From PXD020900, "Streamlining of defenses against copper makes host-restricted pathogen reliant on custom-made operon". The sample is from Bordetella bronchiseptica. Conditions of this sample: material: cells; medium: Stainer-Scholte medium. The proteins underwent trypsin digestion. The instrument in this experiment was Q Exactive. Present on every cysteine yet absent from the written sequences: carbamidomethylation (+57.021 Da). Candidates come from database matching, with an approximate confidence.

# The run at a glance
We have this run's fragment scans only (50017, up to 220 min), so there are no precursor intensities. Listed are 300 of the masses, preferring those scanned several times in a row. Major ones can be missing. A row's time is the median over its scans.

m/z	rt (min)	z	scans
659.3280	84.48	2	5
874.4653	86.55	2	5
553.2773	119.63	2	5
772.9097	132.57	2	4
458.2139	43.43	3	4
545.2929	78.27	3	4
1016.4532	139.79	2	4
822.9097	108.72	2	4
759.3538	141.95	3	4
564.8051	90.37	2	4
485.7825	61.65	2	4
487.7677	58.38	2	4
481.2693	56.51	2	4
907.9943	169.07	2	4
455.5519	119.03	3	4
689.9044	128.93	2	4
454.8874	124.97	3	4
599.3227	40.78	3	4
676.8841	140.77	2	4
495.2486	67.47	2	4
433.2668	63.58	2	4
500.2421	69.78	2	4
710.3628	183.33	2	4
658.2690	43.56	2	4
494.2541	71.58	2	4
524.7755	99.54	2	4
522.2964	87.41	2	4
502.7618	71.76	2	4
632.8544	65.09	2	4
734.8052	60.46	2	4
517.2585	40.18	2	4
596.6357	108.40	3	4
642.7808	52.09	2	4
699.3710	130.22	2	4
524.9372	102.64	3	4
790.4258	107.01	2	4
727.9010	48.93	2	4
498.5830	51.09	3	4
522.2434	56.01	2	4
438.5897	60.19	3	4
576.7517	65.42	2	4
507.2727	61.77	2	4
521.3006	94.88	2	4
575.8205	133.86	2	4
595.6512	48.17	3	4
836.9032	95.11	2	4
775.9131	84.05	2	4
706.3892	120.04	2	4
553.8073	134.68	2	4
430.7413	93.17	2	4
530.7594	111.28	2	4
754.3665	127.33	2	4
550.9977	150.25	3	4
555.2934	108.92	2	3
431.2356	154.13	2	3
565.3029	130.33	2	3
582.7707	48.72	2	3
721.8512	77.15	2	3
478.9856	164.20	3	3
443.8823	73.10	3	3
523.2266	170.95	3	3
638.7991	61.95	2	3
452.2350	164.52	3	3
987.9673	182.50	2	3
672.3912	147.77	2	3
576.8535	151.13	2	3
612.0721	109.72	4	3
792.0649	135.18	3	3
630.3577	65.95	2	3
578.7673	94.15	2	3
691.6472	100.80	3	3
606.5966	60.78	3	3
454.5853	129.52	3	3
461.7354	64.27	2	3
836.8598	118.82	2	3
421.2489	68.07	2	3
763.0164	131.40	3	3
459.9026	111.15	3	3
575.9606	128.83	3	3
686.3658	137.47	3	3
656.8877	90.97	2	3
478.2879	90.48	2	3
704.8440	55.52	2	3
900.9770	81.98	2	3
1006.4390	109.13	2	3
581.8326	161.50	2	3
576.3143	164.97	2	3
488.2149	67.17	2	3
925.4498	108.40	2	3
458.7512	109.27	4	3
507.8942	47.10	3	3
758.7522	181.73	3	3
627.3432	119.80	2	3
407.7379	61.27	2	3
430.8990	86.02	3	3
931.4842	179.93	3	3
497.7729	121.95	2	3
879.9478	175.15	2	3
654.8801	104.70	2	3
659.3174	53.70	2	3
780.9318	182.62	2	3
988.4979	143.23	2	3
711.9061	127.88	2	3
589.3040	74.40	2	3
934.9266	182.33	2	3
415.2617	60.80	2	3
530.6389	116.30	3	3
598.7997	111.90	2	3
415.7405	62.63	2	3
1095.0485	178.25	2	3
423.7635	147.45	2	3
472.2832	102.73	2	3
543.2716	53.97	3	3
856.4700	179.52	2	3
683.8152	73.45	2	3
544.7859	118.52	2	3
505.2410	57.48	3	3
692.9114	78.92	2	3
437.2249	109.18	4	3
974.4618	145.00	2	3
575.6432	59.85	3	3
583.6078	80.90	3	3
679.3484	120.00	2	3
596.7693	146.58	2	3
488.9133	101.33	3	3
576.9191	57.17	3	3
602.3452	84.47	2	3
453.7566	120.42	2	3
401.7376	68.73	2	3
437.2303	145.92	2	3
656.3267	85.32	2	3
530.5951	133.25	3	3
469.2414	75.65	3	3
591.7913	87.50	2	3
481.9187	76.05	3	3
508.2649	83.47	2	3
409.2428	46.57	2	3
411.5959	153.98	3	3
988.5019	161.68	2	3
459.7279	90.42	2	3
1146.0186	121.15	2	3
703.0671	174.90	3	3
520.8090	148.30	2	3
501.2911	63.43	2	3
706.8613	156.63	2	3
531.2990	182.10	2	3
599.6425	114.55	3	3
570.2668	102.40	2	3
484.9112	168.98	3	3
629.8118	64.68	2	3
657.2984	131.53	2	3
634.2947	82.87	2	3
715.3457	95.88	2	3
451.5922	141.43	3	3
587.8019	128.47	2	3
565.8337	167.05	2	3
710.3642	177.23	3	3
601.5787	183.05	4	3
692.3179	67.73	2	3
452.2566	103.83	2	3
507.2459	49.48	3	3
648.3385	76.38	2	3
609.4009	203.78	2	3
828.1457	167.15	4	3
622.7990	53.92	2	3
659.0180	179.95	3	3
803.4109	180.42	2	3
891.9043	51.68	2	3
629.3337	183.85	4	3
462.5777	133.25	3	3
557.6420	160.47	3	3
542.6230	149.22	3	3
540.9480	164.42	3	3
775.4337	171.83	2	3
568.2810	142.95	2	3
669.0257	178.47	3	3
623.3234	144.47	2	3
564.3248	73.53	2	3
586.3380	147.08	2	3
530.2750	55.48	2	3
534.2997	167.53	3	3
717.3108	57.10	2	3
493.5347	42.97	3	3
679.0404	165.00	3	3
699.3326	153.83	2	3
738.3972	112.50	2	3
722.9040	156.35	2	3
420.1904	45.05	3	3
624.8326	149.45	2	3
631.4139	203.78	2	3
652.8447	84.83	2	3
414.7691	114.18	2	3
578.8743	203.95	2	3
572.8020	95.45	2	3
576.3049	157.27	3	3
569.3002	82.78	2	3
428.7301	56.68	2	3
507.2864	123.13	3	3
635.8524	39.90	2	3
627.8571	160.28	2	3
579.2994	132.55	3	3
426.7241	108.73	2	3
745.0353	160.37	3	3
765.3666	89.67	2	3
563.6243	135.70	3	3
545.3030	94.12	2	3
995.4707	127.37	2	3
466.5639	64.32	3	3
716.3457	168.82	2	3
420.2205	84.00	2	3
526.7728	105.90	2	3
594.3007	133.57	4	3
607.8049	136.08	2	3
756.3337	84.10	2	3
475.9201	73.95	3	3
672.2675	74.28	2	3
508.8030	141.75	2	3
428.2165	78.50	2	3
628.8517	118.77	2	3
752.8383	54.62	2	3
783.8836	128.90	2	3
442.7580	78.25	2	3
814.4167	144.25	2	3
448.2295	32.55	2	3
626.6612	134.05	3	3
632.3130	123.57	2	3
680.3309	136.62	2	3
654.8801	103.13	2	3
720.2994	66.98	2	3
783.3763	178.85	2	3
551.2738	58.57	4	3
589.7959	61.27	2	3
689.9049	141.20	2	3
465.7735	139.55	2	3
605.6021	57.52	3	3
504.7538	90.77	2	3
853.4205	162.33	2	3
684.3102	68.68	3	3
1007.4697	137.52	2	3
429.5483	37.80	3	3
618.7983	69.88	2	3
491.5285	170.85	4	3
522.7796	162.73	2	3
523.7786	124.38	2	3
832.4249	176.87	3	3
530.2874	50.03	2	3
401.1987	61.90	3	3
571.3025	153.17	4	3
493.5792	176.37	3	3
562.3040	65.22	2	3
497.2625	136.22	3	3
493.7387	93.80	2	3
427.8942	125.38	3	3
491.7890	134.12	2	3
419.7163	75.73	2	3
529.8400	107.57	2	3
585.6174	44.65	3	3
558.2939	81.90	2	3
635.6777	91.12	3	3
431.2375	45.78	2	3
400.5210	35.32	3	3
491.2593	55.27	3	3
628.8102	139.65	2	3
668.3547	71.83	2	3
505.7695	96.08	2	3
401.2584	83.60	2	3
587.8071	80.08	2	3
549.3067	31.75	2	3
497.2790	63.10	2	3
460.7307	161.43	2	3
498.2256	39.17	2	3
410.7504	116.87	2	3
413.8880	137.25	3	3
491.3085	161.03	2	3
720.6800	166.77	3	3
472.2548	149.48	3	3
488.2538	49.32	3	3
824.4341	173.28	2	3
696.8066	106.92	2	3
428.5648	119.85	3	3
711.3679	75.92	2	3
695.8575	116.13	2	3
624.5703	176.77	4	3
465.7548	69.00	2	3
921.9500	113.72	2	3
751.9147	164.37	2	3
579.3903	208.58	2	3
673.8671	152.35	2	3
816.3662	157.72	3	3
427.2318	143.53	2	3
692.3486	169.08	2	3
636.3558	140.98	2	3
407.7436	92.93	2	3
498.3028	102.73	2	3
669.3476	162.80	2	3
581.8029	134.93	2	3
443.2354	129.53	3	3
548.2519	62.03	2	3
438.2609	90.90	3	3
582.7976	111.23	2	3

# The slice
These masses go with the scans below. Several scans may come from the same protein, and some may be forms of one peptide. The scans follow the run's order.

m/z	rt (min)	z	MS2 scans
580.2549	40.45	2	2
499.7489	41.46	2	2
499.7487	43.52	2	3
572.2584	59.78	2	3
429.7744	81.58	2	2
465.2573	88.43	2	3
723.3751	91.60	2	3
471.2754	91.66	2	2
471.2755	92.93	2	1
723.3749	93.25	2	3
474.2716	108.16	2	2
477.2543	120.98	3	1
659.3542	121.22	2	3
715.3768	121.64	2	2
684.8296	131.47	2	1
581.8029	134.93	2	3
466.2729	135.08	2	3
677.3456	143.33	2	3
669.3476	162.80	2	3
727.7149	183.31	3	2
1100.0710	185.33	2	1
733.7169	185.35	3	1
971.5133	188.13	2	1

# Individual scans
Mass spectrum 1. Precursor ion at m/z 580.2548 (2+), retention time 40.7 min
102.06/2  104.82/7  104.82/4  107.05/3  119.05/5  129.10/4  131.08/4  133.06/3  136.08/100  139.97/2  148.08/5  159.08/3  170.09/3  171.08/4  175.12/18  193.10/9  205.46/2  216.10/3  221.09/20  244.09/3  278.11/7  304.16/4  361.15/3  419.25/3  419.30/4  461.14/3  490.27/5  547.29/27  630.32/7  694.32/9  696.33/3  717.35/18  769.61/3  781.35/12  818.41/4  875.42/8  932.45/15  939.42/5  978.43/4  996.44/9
Explained peaks:
175.12,y1
304.16,y2
490.27,y4
547.29,y5
694.32,y6
781.35,y7
939.42,y9
996.44,y10
221.09,b2
278.11,b3
630.32,y6-CH4SO
717.35,y7-CH4SO
875.42,y9-CH4SO
932.45,y10-CH4SO
978.43,y10-H2O
361.15,b4-H2O
193.10,a2
131.08,int. GT-CO
159.08,int. GT
216.10,int. GGT
102.06,E immonium
136.08,Y immonium
Leading candidate: YGGTSM[Oxidation]GSVER (99%)
Protein: Aspartokinase (L490_1512, A0ABR4R9W2)

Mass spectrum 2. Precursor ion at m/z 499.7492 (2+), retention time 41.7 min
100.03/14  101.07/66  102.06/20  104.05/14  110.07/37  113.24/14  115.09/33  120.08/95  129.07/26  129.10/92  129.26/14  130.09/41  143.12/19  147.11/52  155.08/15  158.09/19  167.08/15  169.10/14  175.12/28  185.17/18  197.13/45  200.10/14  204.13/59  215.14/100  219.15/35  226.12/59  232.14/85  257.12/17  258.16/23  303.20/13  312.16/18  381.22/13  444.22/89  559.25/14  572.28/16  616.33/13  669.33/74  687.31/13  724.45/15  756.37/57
Explained peaks:
175.12,y1
232.14,y2
444.22,y4
572.28,y5
669.33,y6
756.37,y7
158.09,y1-NH3
312.16,b3-H2O
102.06,a1
215.14,a2
101.07,Q immonium
Leading candidate: EISPQPDGR (99%)
Protein: Aspartokinase (L490_1512, A0ABR4R9W2)

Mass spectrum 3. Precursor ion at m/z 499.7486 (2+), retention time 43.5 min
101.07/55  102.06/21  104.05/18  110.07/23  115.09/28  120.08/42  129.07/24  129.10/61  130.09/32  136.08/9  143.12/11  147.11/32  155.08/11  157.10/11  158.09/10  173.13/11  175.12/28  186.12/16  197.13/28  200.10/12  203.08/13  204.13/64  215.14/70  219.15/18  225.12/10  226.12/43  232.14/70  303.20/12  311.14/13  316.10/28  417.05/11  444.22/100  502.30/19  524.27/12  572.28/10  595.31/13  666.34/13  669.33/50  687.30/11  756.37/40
The same precursor as scan 2, but 2 min later. The peaks in common include that scan's y1, y2, y4, y5, y6 and y7.
Explained peaks:
175.12,y1
232.14,y2
444.22,y4
572.28,y5
669.33,y6
756.37,y7
158.09,y1-NH3
225.12,b2-H2O
102.06,a1
215.14,a2
101.07,Q immonium
Leading candidate: EISPQPDGR (99%)
Protein: Aspartokinase (L490_1512, A0ABR4R9W2)

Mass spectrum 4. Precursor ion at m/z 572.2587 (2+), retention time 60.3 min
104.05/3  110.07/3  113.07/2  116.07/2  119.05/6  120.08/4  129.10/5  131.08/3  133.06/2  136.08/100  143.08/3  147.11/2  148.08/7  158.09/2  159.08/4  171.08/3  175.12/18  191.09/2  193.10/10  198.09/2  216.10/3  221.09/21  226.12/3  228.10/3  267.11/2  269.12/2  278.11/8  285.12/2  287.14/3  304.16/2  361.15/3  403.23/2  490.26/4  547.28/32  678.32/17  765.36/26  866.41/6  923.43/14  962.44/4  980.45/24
Relative to scan 1, the neutral mass is about 15.99 Da lighter. Shared peaks include scan 1's b2, b3, y1, y2, y4 and y5. Moved by the same mass: scan 1's y6 to 678.32, y7 to 765.36, y9 to 923.43, y10 to 980.45.
Explained peaks:
175.12,y1
304.16,y2
403.23,y3
490.26,y4
547.28,y5
678.32,y6
765.36,y7
866.41,y8
923.43,y9
980.45,y10
221.09,b2
278.11,b3
158.09,y1-NH3
287.14,y2-NH3
962.44,y10-H2O
361.15,b4-H2O
193.10,a2
131.08,int. GT-CO
159.08,int. GT
198.09,int. GGT-H2O
216.10,int. GGT
104.05,M immonium
136.08,Y immonium
Leading candidate: YGGTSMGSVER (99%)
Protein: Aspartokinase (L490_1512, A0ABR4R9W2)

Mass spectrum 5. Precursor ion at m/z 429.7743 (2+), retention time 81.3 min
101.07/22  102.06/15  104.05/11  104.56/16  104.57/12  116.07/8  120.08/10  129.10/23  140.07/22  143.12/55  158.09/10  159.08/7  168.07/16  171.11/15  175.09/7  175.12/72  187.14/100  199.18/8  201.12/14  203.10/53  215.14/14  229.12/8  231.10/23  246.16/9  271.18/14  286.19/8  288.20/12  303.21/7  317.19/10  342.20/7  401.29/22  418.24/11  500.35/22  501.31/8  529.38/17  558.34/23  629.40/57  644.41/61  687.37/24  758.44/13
Explained peaks:
175.12,y1
303.21,y2
529.38,y4
644.41,y5
215.14,b2
158.09,y1-NH3
286.19,y2-NH3
187.14,a2
342.20,int. LDL
Leading candidate: TLDLLKR (99%)
Protein: Aspartokinase (L490_1512, A0ABR4R9W2)
Likely co-fragmented peptide: TEEVLLR/2 at m/z 430.25, with b2 231.10, y2 288.20, y3 401.29, y4 500.35, y5 629.40, y6 758.44

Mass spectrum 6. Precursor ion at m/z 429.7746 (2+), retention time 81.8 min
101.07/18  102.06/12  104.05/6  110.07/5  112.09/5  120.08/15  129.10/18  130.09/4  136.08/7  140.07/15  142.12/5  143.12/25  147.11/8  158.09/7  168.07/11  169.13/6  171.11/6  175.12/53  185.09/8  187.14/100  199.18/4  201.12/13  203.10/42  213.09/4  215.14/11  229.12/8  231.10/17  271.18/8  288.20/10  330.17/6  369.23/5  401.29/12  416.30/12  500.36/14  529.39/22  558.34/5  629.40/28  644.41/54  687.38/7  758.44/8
Same precursor as scan 5. Recurring here: that scan's b2, y1, y4 and y5.
Explained peaks:
175.12,y1
416.30,y3
529.39,y4
644.41,y5
215.14,b2
330.17,b3
158.09,y1-NH3
187.14,a2
201.12,int. LD-CO
229.12,int. LD
112.09,R-NH3 immonium
Leading candidate: TLDLLKR (95%)
Protein: Aspartokinase (L490_1512, A0ABR4R9W2)
Likely co-fragmented peptide: TEEVLLR/2 at m/z 430.25, with b2 231.10, y2 288.20, y3 401.29, y4 500.36, y5 629.40, y6 758.44

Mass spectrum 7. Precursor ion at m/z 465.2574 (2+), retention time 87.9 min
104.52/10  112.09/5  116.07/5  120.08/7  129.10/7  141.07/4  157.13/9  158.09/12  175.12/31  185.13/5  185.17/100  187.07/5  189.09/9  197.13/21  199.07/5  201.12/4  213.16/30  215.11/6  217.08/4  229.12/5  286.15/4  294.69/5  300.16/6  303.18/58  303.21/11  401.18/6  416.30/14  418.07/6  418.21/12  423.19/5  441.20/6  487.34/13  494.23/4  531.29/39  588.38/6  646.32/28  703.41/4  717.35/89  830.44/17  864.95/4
Explained peaks:
175.12,y1
303.18,y3
418.21,y4
531.29,y5
646.32,y6
717.35,y7
830.44,y8
213.16,b2
158.09,y1-NH3
215.11,y2-NH3
286.15,y3-NH3
401.18,y4-NH3
185.17,a2
157.13,int. LA-CO
185.13,int. LA
187.07,int. AD
201.12,int. DL-CO
229.12,int. DL
300.16,int. LAD
112.09,R-NH3 immonium
Leading candidate: VLADLDAGR (99%)
Protein: Aspartokinase (L490_1512, A0ABR4R9W2)

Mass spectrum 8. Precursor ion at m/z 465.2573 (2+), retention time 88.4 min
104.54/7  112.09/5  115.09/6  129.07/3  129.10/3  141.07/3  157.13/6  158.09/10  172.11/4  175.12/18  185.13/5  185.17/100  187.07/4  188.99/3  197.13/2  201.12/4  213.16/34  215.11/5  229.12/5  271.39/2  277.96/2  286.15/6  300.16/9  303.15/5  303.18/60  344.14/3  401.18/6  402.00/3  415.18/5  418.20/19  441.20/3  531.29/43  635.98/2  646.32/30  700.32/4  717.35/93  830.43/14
Same precursor as scan 7. The peaks in common include that scan's b2, y1, y3, y5, y6, y7 and y8.
Explained peaks:
175.12,y1
303.18,y3
531.29,y5
646.32,y6
717.35,y7
830.43,y8
213.16,b2
158.09,y1-NH3
215.11,y2-NH3
286.15,y3-NH3
401.18,y4-NH3
700.32,y7-NH3
185.17,a2
129.07,int. AG
157.13,int. LA-CO
185.13,int. LA
187.07,int. AD
201.12,int. DL-CO
229.12,int. DL
300.16,int. LAD
344.14,int. DLD
415.18,int. ADLD
112.09,R-NH3 immonium
Leading candidate: VLADLDAGR (99%)
Protein: Aspartokinase (L490_1512, A0ABR4R9W2)

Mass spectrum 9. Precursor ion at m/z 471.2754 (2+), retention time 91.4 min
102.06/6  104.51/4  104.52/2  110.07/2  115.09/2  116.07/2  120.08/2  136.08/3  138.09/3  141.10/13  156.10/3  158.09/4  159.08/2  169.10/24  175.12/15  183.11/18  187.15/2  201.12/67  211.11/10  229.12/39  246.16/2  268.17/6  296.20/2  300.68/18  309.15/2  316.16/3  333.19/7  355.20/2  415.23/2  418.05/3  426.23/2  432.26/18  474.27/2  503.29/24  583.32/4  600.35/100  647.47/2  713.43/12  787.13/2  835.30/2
Explained peaks:
175.12,y1
246.16,y2
333.19,y3
432.26,y4
503.29,y5
600.35,y6
300.68,y6 2+
713.43,y7
229.12,b2
158.09,y1-NH3
316.16,y3-NH3
415.23,y4-NH3
583.32,y6-NH3
211.11,b2-H2O
102.06,a1
201.12,a2
141.10,int. PA-CO
159.08,int. SA
169.10,int. PA
268.17,int. PAV
355.20,int. PAVS
Leading candidate: EVIPAVSAR (99%)
Protein: Aspartokinase (L490_1512, A0ABR4R9W2)

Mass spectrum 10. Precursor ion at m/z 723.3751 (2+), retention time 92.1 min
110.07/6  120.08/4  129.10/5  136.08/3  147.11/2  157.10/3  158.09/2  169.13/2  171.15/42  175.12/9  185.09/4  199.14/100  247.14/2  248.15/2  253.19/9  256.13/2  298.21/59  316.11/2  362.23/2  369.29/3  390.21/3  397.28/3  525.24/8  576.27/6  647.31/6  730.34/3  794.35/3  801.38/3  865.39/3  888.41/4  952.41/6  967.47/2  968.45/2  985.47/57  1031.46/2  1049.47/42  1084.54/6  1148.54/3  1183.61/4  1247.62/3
Explained peaks:
175.12,y1
390.21,y3
576.27,y5
647.31,y6
794.35,y7
865.39,y8
952.41,y9
1049.47,y10
525.24,y10 2+
1148.54,y11
1247.62,y12
199.14,b2
298.21,b3
397.28,b4
158.09,y1-NH3
888.41,y9-CH4SO
985.47,y10-CH4SO
1031.46,y10-H2O
1084.54,y11-CH4SO
1183.61,y12-CH4SO
171.15,a2
369.29,a4
157.10,int. PS-CO
185.09,int. PS
256.13,int. PSA
Leading candidate: VVVVPSAM[Oxidation]AGETNR (99%)
Protein: Aspartokinase (L490_1512, A0ABR4R9W2)

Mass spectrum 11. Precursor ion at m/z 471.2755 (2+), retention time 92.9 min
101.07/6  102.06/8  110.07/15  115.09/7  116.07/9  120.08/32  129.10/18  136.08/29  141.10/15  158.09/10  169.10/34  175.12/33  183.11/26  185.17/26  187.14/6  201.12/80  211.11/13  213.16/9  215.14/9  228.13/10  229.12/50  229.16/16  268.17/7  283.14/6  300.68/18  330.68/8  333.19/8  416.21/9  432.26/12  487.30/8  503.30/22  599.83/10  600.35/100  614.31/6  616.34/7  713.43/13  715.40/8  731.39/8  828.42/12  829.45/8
The same precursor as scan 9, but 2 min later. Recurring here: that scan's b2, y1, y3, y4, y5, y6, y6 2+ and y7.
Explained peaks:
175.12,y1
333.19,y3
432.26,y4
503.30,y5
600.35,y6
300.68,y6 2+
713.43,y7
229.12,b2
158.09,y1-NH3
211.11,b2-H2O
102.06,a1
201.12,a2
141.10,int. PA-CO
169.10,int. PA
185.17,int. VI-CO
213.16,int. VI
268.17,int. PAV
Leading candidate: EVIPAVSAR (99%)
Protein: Aspartokinase (L490_1512, A0ABR4R9W2)

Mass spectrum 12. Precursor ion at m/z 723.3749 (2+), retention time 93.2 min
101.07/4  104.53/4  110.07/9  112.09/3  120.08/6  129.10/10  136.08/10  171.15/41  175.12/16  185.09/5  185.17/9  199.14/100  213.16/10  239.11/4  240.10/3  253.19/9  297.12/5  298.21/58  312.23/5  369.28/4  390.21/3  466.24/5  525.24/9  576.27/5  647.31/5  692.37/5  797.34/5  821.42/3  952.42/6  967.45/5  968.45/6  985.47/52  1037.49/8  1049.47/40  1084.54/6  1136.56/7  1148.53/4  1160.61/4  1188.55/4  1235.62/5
The same precursor as scan 10. Recurring here: that scan's y1, y3, y5, y6, y9, y10, y10 2+ and y11.
Explained peaks:
175.12,y1
390.21,y3
576.27,y5
647.31,y6
952.42,y9
1049.47,y10
525.24,y10 2+
1148.53,y11
199.14,b2
298.21,b3
985.47,y10-CH4SO
1084.54,y11-CH4SO
171.15,a2
185.09,int. PS
112.09,R-NH3 immonium
Leading candidate: VVVVPSAM[Oxidation]AGETNR (99%)
Protein: Aspartokinase (L490_1512, A0ABR4R9W2)

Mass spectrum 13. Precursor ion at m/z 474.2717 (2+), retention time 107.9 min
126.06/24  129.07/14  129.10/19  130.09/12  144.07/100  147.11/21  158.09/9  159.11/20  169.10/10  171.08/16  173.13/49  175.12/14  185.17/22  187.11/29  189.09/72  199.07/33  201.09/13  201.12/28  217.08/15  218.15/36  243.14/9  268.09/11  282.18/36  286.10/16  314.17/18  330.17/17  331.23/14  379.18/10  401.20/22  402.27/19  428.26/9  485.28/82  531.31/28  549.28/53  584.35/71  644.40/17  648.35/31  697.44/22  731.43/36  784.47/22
Explained peaks:
175.12,y1
379.18,y3
549.28,y5
648.35,y6
187.11,b2
158.09,y1-NH3
428.26,y4-CH4SO
485.28,y5-CH4SO
584.35,y6-CH4SO
697.44,y7-CH4SO
784.47,y8-CH4SO
169.10,b2-H2O
282.18,b3-H2O
159.11,a2
Leading candidate: VSIVGIGM[Oxidation]R (99%)
Protein: Aspartokinase (L490_1512, A0ABR4R9W2)
Likely co-fragmented peptide: DTSLEALAK/2 at m/z 474.26, with y1 147.11, b2 217.08, y2 218.15, y3 331.23, y4 402.27, y5 531.31, y6 644.40, y7 731.43

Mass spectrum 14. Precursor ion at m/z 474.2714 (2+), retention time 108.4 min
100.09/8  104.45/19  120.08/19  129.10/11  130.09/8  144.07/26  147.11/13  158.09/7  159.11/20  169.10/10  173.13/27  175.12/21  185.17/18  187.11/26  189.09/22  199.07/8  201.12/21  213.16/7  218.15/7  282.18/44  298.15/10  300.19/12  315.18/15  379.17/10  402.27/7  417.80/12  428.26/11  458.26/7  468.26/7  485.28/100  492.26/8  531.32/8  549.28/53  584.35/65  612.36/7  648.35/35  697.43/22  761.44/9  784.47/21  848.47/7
Same precursor as scan 13. Shared peaks include that scan's b2, y1, y3, y5 and y6.
Explained peaks:
175.12,y1
379.17,y3
492.26,y4
549.28,y5
648.35,y6
761.44,y7
848.47,y8
187.11,b2
300.19,b3
158.09,y1-NH3
315.18,y3-CH4SO
428.26,y4-CH4SO
485.28,y5-CH4SO
584.35,y6-CH4SO
697.43,y7-CH4SO
784.47,y8-CH4SO
169.10,b2-H2O
282.18,b3-H2O
159.11,a2
Leading candidate: VSIVGIGM[Oxidation]R (99%)
Protein: Aspartokinase (L490_1512, A0ABR4R9W2)

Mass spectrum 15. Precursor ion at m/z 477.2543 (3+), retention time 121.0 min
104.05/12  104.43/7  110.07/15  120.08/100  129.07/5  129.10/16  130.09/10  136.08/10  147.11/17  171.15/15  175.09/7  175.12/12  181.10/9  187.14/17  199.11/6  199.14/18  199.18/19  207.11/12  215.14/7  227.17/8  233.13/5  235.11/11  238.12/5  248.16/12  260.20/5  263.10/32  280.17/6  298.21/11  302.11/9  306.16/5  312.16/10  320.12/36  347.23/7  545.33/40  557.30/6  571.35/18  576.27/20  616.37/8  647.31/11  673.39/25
Compared with scan 12, the neutral mass is about 15.99 Da lighter. Shared peaks include scan 12's b2, b3, y1, y5 and y6.
Explained peaks:
175.12,y1
576.27,y5
647.31,y6
199.14,b2
298.21,b3
171.15,a2
104.05,M immonium
Leading candidate: VVVVPSAMAGETNR (90%)
Protein: Aspartokinase (L490_1512, A0ABR4R9W2)

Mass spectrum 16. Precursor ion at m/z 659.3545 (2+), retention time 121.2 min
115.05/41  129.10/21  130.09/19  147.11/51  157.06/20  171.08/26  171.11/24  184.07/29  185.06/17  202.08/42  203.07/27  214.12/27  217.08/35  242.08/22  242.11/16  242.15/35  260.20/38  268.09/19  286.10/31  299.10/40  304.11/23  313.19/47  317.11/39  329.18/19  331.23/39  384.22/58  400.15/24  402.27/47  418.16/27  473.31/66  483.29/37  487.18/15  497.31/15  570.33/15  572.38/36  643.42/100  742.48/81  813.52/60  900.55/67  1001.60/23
Explained peaks:
147.11,y1
260.20,y2
331.23,y3
402.27,y4
473.31,y5
572.38,y6
643.42,y7
742.48,y8
813.52,y9
900.55,y10
1001.60,y11
115.05,b2
202.08,b3
317.11,b4
418.16,b5
129.10,y1-H2O
130.09,y1-NH3
184.07,b3-H2O
299.10,b4-H2O
400.15,b5-H2O
487.18,b6-H2O
171.11,int. AV
185.06,int. SD-H2O
203.07,int. SD
214.12,int. AAA
217.08,int. DT
242.15,int. AVA
286.10,int. SDT-H2O
304.11,int. SDT
313.19,int. AVAA
329.18,int. SAVA
Leading candidate: GGSDTSAVAVAAAIK (99%)
Protein: Aspartokinase (L490_1512, A0ABR4R9W2)

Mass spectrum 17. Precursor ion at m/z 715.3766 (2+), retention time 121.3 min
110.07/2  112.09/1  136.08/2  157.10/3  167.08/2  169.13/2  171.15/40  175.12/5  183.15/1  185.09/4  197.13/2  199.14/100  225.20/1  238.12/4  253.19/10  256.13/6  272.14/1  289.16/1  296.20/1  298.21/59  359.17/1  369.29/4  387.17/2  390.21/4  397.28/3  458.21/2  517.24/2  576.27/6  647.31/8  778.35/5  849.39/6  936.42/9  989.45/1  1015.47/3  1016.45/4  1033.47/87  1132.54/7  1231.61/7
Same neutral mass as scan 15, at another charge and at about the same time. Shared peaks include that scan's b2, b3, y1, y5 and y6.
Explained peaks:
175.12,y1
289.16,y2
390.21,y3
576.27,y5
647.31,y6
778.35,y7
849.39,y8
936.42,y9
1033.47,y10
517.24,y10 2+
1132.54,y11
1231.61,y12
199.14,b2
298.21,b3
397.28,b4
272.14,y2-NH3
1015.47,y10-H2O
1016.45,y10-NH3
171.15,a2
369.29,a4
157.10,int. PS-CO
167.08,int. PS-H2O
169.13,int. VP-CO
185.09,int. PS
197.13,int. VP
238.12,int. PSA-H2O
256.13,int. PSA
296.20,int. VVP
387.17,int. PSAM
458.21,int. PSAMA
112.09,R-NH3 immonium
Leading candidate: VVVVPSAMAGETNR (99%)
Protein: Aspartokinase (L490_1512, A0ABR4R9W2)

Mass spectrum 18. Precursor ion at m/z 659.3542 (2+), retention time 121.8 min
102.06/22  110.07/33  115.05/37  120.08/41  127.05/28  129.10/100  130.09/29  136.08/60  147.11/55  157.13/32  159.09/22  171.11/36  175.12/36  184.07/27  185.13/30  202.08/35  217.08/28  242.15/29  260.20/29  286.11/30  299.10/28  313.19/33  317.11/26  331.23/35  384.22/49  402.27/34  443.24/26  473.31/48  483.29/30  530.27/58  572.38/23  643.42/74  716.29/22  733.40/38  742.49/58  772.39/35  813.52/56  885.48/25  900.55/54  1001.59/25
Same precursor as scan 16. The peaks in common include that scan's y4, y5, y6, y7, y8, y9, y10 and y11.
Explained peaks:
147.11,y1
260.20,y2
331.23,y3
402.27,y4
473.31,y5
572.38,y6
643.42,y7
742.49,y8
813.52,y9
900.55,y10
1001.59,y11
115.05,b2
202.08,b3
317.11,b4
129.10,y1-H2O
130.09,y1-NH3
184.07,b3-H2O
299.10,b4-H2O
157.13,int. AI-CO
171.11,int. AV
185.13,int. AI
217.08,int. DT
242.15,int. AVA
313.19,int. AVAA
Leading candidate: GGSDTSAVAVAAAIK (99%)
Protein: Aspartokinase (L490_1512, A0ABR4R9W2)

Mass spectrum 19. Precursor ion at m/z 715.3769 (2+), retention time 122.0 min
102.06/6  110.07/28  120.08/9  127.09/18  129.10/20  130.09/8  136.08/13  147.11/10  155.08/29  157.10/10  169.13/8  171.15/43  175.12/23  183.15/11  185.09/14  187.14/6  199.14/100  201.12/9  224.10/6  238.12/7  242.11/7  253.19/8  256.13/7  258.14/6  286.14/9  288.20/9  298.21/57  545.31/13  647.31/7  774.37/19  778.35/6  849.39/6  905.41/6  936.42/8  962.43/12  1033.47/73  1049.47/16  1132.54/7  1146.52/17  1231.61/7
The same precursor as scan 17. The peaks in common include scan 17's y1, y6, y7, y8, y9, y10, y11 and y12.
Explained peaks:
175.12,y1
647.31,y6
778.35,y7
849.39,y8
936.42,y9
1033.47,y10
1132.54,y11
1231.61,y12
199.14,b2
298.21,b3
171.15,a2
157.10,int. PS-CO
185.09,int. PS
238.12,int. PSA-H2O
256.13,int. PSA
102.06,E immonium
Leading candidate: VVVVPSAMAGETNR (99%)
Protein: Aspartokinase (L490_1512, A0ABR4R9W2)
Likely co-fragmented peptide: GDLPSGMGGDAGELR/2 at m/z 716.33, with b3 286.14, y2 288.20, y5 545.31, y8 774.37, y9 905.41, y10 962.43, y11 1049.47, y12 1146.52

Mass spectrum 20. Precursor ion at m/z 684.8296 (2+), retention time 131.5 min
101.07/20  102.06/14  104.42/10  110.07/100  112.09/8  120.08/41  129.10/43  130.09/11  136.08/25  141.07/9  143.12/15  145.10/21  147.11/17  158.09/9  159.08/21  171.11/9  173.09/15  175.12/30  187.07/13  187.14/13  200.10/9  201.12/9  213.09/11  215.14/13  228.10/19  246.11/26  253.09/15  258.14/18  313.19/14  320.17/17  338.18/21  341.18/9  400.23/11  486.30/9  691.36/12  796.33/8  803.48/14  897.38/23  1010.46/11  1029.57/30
Explained peaks:
147.11,y1
796.33,y6
897.38,y7
1010.46,y8
246.11,b3
129.10,y1-H2O
130.09,y1-NH3
258.14,y2-H2O
228.10,b3-H2O
341.18,b4-H2O
102.06,E immonium
120.08,F immonium
Leading candidate: SGTLITFEEDEK (90%)
Protein: Aspartokinase (L490_1512, A0ABR4R9W2)

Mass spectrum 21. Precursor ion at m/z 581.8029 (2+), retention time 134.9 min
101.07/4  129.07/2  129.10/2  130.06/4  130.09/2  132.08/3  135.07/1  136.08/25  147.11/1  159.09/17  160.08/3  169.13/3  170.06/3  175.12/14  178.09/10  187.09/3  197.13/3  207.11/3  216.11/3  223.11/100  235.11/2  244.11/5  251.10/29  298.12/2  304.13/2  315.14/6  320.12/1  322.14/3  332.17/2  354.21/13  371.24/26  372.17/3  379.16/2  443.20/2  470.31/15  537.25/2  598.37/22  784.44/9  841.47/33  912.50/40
Explained peaks:
175.12,y1
371.24,y3
470.31,y4
598.37,y5
784.44,y6
841.47,y7
912.50,y8
251.10,b2
322.14,b3
379.16,b4
354.21,y3-NH3
304.13,b3-H2O
223.11,a2
129.07,int. AG
169.13,int. VP-CO
197.13,int. VP
207.11,int. YA-CO
216.11,int. GW-CO
235.11,int. YA
244.11,int. GW
315.14,int. WQ
372.17,int. GWQ
443.20,int. AGWQ
101.07,Q immonium
136.08,Y immonium
159.09,W immonium
Leading candidate: SYAGWQVPVR (99%)
Protein: Aspartokinase (L490_1512, A0ABR4R9W2)

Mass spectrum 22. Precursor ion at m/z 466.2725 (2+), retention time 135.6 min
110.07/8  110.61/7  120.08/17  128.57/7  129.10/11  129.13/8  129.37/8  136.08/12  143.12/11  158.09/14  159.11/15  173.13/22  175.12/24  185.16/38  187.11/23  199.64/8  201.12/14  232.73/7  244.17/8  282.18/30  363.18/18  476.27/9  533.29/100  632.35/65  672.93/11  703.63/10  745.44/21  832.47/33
Compared with scan 14, the neutral mass is about 16.00 Da lighter. Recurring here: that scan's b2 and y1. Shifted by that mass: scan 14's y3 to 363.18, y4 to 476.27, y5 to 533.29, y6 to 632.35, y7 to 745.44.
Explained peaks:
175.12,y1
363.18,y3
476.27,y4
533.29,y5
632.35,y6
745.44,y7
832.47,y8
187.11,b2
158.09,y1-NH3
282.18,b3-H2O
159.11,a2
173.13,int. SI-CO
201.12,int. SI
Leading candidate: VSIVGIGMR (99%)
Protein: Aspartokinase (L490_1512, A0ABR4R9W2)

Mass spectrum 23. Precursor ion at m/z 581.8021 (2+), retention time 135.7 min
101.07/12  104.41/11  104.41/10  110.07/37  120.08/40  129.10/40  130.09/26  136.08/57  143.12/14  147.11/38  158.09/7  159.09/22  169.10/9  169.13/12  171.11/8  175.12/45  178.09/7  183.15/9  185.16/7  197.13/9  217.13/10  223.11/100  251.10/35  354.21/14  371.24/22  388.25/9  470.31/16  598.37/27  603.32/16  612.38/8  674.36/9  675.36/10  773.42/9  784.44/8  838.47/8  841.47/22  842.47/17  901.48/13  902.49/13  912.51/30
The same precursor as scan 21. Shared peaks include scan 21's b2, y1, y3, y4, y5, y6, y7 and y8.
Explained peaks:
175.12,y1
371.24,y3
470.31,y4
598.37,y5
784.44,y6
841.47,y7
912.51,y8
251.10,b2
158.09,y1-NH3
354.21,y3-NH3
223.11,a2
169.13,int. VP-CO
197.13,int. VP
101.07,Q immonium
136.08,Y immonium
159.09,W immonium
Leading candidate: SYAGWQVPVR (99%)
Protein: Aspartokinase (L490_1512, A0ABR4R9W2)
Likely co-fragmented peptide: RALFDAVAGLK/2 at m/z 580.84, with y1 147.11, y4 388.25, b5 603.32, b6 674.36, b7 773.42, b9 901.48

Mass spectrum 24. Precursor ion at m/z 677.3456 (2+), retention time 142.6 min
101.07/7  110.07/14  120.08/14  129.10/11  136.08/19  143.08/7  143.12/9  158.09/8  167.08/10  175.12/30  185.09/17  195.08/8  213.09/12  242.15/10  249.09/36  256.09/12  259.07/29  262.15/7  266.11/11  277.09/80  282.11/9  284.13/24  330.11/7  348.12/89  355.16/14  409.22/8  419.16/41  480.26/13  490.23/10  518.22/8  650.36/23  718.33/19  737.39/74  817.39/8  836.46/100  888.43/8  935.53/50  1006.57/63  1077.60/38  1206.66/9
Explained peaks:
175.12,y1
262.15,y2
409.22,y3
480.26,y4
650.36,y6
737.39,y7
836.46,y8
935.53,y9
1006.57,y10
1077.60,y11
277.09,b2
348.12,b3
419.16,b4
518.22,b5
158.09,y1-NH3
213.09,b2-CH4SO
259.07,b2-H2O
284.13,b3-CH4SO
330.11,b3-H2O
355.16,b4-CH4SO
249.09,a2
490.23,a5
143.08,int. AA
242.15,int. AAV
120.08,F immonium
Leading candidate: M[Oxidation]EAAVVSGIAFSR (99%)
Protein: Aspartokinase (L490_1512, A0ABR4R9W2)

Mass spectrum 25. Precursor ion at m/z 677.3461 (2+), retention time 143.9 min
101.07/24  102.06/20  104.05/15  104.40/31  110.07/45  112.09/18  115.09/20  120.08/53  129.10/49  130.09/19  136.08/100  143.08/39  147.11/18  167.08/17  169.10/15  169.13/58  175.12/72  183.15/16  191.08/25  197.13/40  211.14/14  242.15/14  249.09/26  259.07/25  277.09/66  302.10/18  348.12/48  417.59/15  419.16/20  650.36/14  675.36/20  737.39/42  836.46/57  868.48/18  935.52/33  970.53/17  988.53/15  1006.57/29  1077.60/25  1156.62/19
Same precursor as scan 24. Recurring here: scan 24's b4, y1, y6, y7, y8, y9, y10 and y11.
Explained peaks:
175.12,y1
650.36,y6
737.39,y7
836.46,y8
935.52,y9
1006.57,y10
1077.60,y11
277.09,b2
348.12,b3
419.16,b4
259.07,b2-H2O
249.09,a2
115.09,int. AA-CO
143.08,int. AA
242.15,int. AAV
102.06,E immonium
104.05,M immonium
112.09,R-NH3 immonium
120.08,F immonium
Leading candidate: M[Oxidation]EAAVVSGIAFSR (99%)
Protein: Aspartokinase (L490_1512, A0ABR4R9W2)

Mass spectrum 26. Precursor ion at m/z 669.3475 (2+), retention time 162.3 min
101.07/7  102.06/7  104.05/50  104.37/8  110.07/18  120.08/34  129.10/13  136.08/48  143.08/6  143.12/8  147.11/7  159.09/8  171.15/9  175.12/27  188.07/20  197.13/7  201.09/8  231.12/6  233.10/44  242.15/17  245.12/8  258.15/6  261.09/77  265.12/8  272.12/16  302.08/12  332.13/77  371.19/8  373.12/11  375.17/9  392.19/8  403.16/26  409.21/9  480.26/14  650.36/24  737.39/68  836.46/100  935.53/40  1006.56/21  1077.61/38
Relative to scan 24, this peptide measures about 16.00 Da lighter. The peaks in common include scan 24's y3, y4, y6, y7, y8, y9, y10 and y11. Shifted by that mass: scan 24's b2 to 261.09, b3 to 332.13, b4 to 403.16.
Explained peaks:
175.12,y1
409.21,y3
480.26,y4
650.36,y6
737.39,y7
836.46,y8
935.53,y9
1006.56,y10
1077.61,y11
261.09,b2
332.13,b3
403.16,b4
245.12,y2-NH3
392.19,y3-NH3
233.10,a2
375.17,a4
143.08,int. AA
201.09,int. EA
242.15,int. AAV
258.15,int. SGI
272.12,int. EAA
371.19,int. EAAV
102.06,E immonium
104.05,M immonium
120.08,F immonium
Leading candidate: MEAAVVSGIAFSR (99%)
Protein: Aspartokinase (L490_1512, A0ABR4R9W2)

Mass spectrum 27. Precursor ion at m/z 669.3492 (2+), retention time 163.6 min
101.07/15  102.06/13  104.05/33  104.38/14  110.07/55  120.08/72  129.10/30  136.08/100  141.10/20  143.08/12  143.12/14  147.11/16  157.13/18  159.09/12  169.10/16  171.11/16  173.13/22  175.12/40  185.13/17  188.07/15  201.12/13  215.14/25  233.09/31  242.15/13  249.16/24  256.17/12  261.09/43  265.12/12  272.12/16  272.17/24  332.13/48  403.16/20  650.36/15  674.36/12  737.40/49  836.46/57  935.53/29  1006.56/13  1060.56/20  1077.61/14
The same precursor as scan 26. The peaks in common include scan 26's b4, y1, y6, y7, y8, y9, y10 and y11.
Explained peaks:
175.12,y1
650.36,y6
737.40,y7
836.46,y8
935.53,y9
1006.56,y10
1077.61,y11
261.09,b2
332.13,b3
403.16,b4
233.09,a2
143.08,int. AA
143.12,int. AV-CO
157.13,int. IA-CO
171.11,int. AV
185.13,int. IA
242.15,int. AAV
272.12,int. EAA
102.06,E immonium
104.05,M immonium
120.08,F immonium
Leading candidate: MEAAVVSGIAFSR (99%)
Protein: Aspartokinase (L490_1512, A0ABR4R9W2)

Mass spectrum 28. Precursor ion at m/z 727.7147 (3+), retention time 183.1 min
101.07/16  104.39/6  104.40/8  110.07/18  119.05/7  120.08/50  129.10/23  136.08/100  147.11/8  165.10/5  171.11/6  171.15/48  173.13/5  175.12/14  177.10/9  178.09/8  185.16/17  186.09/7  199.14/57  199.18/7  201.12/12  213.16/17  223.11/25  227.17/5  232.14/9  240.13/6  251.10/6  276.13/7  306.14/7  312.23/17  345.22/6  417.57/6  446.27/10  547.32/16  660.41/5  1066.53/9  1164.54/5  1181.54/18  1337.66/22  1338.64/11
Explained peaks:
175.12,y1
232.14,y2
345.22,y3
446.27,y4
547.32,y5
660.41,y6
1066.53,y10
1181.54,y11
1337.66,y13
199.14,b2
312.23,b3
1164.54,y11-NH3
171.15,a2
171.11,int. LG
173.13,int. VT-CO
185.16,int. VI-CO
186.09,int. QG
201.12,int. VT
213.16,int. VI
276.13,int. FQ
306.14,int. TGF
101.07,Q immonium
110.07,H immonium
120.08,F immonium
Leading candidate: VVIVTGFQGVDD[Dehydrated]DGHITTLGR (40%) / VVIVTGFQGVDDD[Dehydrated]GHITTLGR (40%)
Protein: Aspartokinase (L490_1512, A0ABR4R9W2)

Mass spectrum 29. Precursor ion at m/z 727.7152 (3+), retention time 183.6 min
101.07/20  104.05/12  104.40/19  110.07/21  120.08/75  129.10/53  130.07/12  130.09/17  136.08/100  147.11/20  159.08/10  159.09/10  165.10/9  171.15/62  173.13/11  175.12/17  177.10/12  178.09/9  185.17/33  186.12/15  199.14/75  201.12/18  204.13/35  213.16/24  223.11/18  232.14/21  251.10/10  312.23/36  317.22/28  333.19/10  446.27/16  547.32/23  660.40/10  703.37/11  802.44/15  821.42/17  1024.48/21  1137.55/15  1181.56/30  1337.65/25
Explained peaks:
175.12,y1
232.14,y2
446.27,y4
547.32,y5
660.40,y6
1181.56,y11
1337.65,y13
199.14,b2
312.23,b3
171.15,a2
159.08,int. TG
173.13,int. VT-CO
185.17,int. VI-CO
201.12,int. VT
213.16,int. VI
101.07,Q immonium
110.07,H immonium
120.08,F immonium
Leading candidate: VVIVTGFQGVD[Dehydrated]DDGHITTLGR (15%) / VVIVTGFQGVDD[Dehydrated]DGHITTLGR (10%) / VVIVTGFQGVDDD[Dehydrated]GHITTLGR (10%)
Protein: Aspartokinase (L490_1512, A0ABR4R9W2), if the peptide is right

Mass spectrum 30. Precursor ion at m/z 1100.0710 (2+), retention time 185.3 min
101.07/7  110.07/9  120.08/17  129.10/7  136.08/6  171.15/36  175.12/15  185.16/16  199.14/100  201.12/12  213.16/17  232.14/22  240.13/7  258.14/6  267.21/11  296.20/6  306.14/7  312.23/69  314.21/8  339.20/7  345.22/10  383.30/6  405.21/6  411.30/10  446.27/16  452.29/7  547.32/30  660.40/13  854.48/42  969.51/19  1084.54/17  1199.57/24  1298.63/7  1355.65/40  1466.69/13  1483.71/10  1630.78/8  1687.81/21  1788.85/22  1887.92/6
Explained peaks:
175.12,y1
232.14,y2
345.22,y3
446.27,y4
547.32,y5
660.40,y6
854.48,y8
969.51,y9
1084.54,y10
1199.57,y11
1298.63,y12
1355.65,y13
1483.71,y14
1630.78,y15
1687.81,y16
1788.85,y17
1887.92,y18
199.14,b2
312.23,b3
411.30,b4
1466.69,y14-NH3
171.15,a2
383.30,a4
185.16,int. VI-CO
201.12,int. VT
213.16,int. VI
240.13,int. VTG-H2O
258.14,int. VTG
296.20,int. IVT-H2O
306.14,int. TGF
314.21,int. IVT
405.21,int. VTGF
101.07,Q immonium
110.07,H immonium
120.08,F immonium
Leading candidate: VVIVTGFQGVDDDGHITTLGR (99%)
Protein: Aspartokinase (L490_1512, A0ABR4R9W2)

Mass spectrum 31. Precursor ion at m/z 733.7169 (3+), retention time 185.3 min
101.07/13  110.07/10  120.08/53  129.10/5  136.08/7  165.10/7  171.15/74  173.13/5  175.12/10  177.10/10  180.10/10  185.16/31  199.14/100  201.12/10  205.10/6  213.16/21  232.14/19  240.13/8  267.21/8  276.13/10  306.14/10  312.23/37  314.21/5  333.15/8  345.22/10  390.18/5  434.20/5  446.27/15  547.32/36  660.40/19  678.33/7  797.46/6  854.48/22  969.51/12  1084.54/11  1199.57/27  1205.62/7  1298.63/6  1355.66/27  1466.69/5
The same neutral mass as scan 30, in a different charge state and at about the same time. Shared peaks include that scan's y5, y6, y8, y9, y10, y11, y12 and y13.
Explained peaks:
175.12,y1
232.14,y2
345.22,y3
446.27,y4
547.32,y5
660.40,y6
797.46,y7
854.48,y8
969.51,y9
1084.54,y10
1199.57,y11
1298.63,y12
1355.66,y13
678.33,y13 2+
199.14,b2
312.23,b3
1466.69,y14-NH3
171.15,a2
173.13,int. VT-CO
177.10,int. GF-CO
185.16,int. VI-CO
201.12,int. VT
205.10,int. GF
213.16,int. VI
276.13,int. FQ
306.14,int. TGF
314.21,int. IVT
333.15,int. GFQ
390.18,int. GFQG
434.20,int. TGFQ
101.07,Q immonium
110.07,H immonium
120.08,F immonium
Leading candidate: VVIVTGFQGVDDDGHITTLGR (99%)
Protein: Aspartokinase (L490_1512, A0ABR4R9W2)

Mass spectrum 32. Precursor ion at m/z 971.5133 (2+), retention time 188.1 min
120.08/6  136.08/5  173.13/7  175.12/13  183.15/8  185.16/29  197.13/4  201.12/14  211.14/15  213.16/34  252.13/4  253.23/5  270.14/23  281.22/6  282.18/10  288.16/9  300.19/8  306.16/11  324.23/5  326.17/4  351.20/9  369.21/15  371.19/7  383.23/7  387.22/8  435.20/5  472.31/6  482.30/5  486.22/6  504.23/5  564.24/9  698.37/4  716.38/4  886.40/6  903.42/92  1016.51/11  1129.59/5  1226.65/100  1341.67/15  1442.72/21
Explained peaks:
175.12,y1
306.16,y2
435.20,y3
564.24,y4
903.42,y7
1016.51,y8
1129.59,y9
1226.65,y10
1341.67,y11
1442.72,y12
213.16,b2
300.19,b3
387.22,b4
716.38,b7
886.40,y7-NH3
282.18,b3-H2O
369.21,b4-H2O
482.30,b5-H2O
698.37,b7-H2O
185.16,a2
173.13,int. LS-CO
183.15,int. PL-CO
201.12,int. LS
211.14,int. PL
270.14,int. LSS-H2O
288.16,int. LSS
324.23,int. PLI
326.17,int. DPL
Leading candidate: VLSSLTDPLIPLEEEMR (99%)
Protein: Aspartokinase (L490_1512, A0ABR4R9W2)

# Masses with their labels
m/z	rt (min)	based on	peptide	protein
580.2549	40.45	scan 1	YGGTSM[Oxidation]GSVER	Aspartokinase (A0ABR4R9W2)
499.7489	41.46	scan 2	EISPQPDGR	Aspartokinase (A0ABR4R9W2)
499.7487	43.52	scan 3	EISPQPDGR	Aspartokinase (A0ABR4R9W2)
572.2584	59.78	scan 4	YGGTSMGSVER	Aspartokinase (A0ABR4R9W2)
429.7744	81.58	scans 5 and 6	TLDLLKR	Aspartokinase (A0ABR4R9W2)
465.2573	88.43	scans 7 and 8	VLADLDAGR	Aspartokinase (A0ABR4R9W2)
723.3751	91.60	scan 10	VVVVPSAM[Oxidation]AGETNR	Aspartokinase (A0ABR4R9W2)
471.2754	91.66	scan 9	EVIPAVSAR	Aspartokinase (A0ABR4R9W2)
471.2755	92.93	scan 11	EVIPAVSAR	Aspartokinase (A0ABR4R9W2)
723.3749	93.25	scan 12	VVVVPSAM[Oxidation]AGETNR	Aspartokinase (A0ABR4R9W2)
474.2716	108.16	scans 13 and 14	VSIVGIGM[Oxidation]R	Aspartokinase (A0ABR4R9W2)
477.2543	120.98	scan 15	VVVVPSAMAGETNR	Aspartokinase (A0ABR4R9W2)
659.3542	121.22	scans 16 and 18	GGSDTSAVAVAAAIK	Aspartokinase (A0ABR4R9W2)
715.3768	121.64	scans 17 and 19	VVVVPSAMAGETNR	Aspartokinase (A0ABR4R9W2)
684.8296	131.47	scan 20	SGTLITFEEDEK	Aspartokinase (A0ABR4R9W2)
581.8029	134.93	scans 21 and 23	SYAGWQVPVR	Aspartokinase (A0ABR4R9W2)
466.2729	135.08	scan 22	VSIVGIGMR	Aspartokinase (A0ABR4R9W2)
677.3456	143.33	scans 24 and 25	M[Oxidation]EAAVVSGIAFSR	Aspartokinase (A0ABR4R9W2)
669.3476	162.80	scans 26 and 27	MEAAVVSGIAFSR	Aspartokinase (A0ABR4R9W2)
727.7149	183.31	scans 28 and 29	VVIVTGFQGVDD[Dehydrated]DGHITTLGR (site uncertain)	Aspartokinase (A0ABR4R9W2)
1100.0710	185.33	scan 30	VVIVTGFQGVDDDGHITTLGR	Aspartokinase (A0ABR4R9W2)
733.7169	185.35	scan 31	VVIVTGFQGVDDDGHITTLGR	Aspartokinase (A0ABR4R9W2)
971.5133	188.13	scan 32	VLSSLTDPLIPLEEEMR	Aspartokinase (A0ABR4R9W2)

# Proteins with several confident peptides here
- Scans 1, 2, 3, 4, 5, 6, 7, 8, 9, 10, 11, 12, 13, 14, 15, 16, 17, 18, 19, 20, 21, 22, 23, 24, 25, 26, 27, 28, 30, 31 and 32: 13 peptides of Aspartokinase (L490_1512, A0ABR4R9W2). These scans cover residues 17-27, 45-58, 65-73, 103-112, 130-174, 237-278, 336-351 and 362-370 of its 430 residues. Scan 29 may belong here too.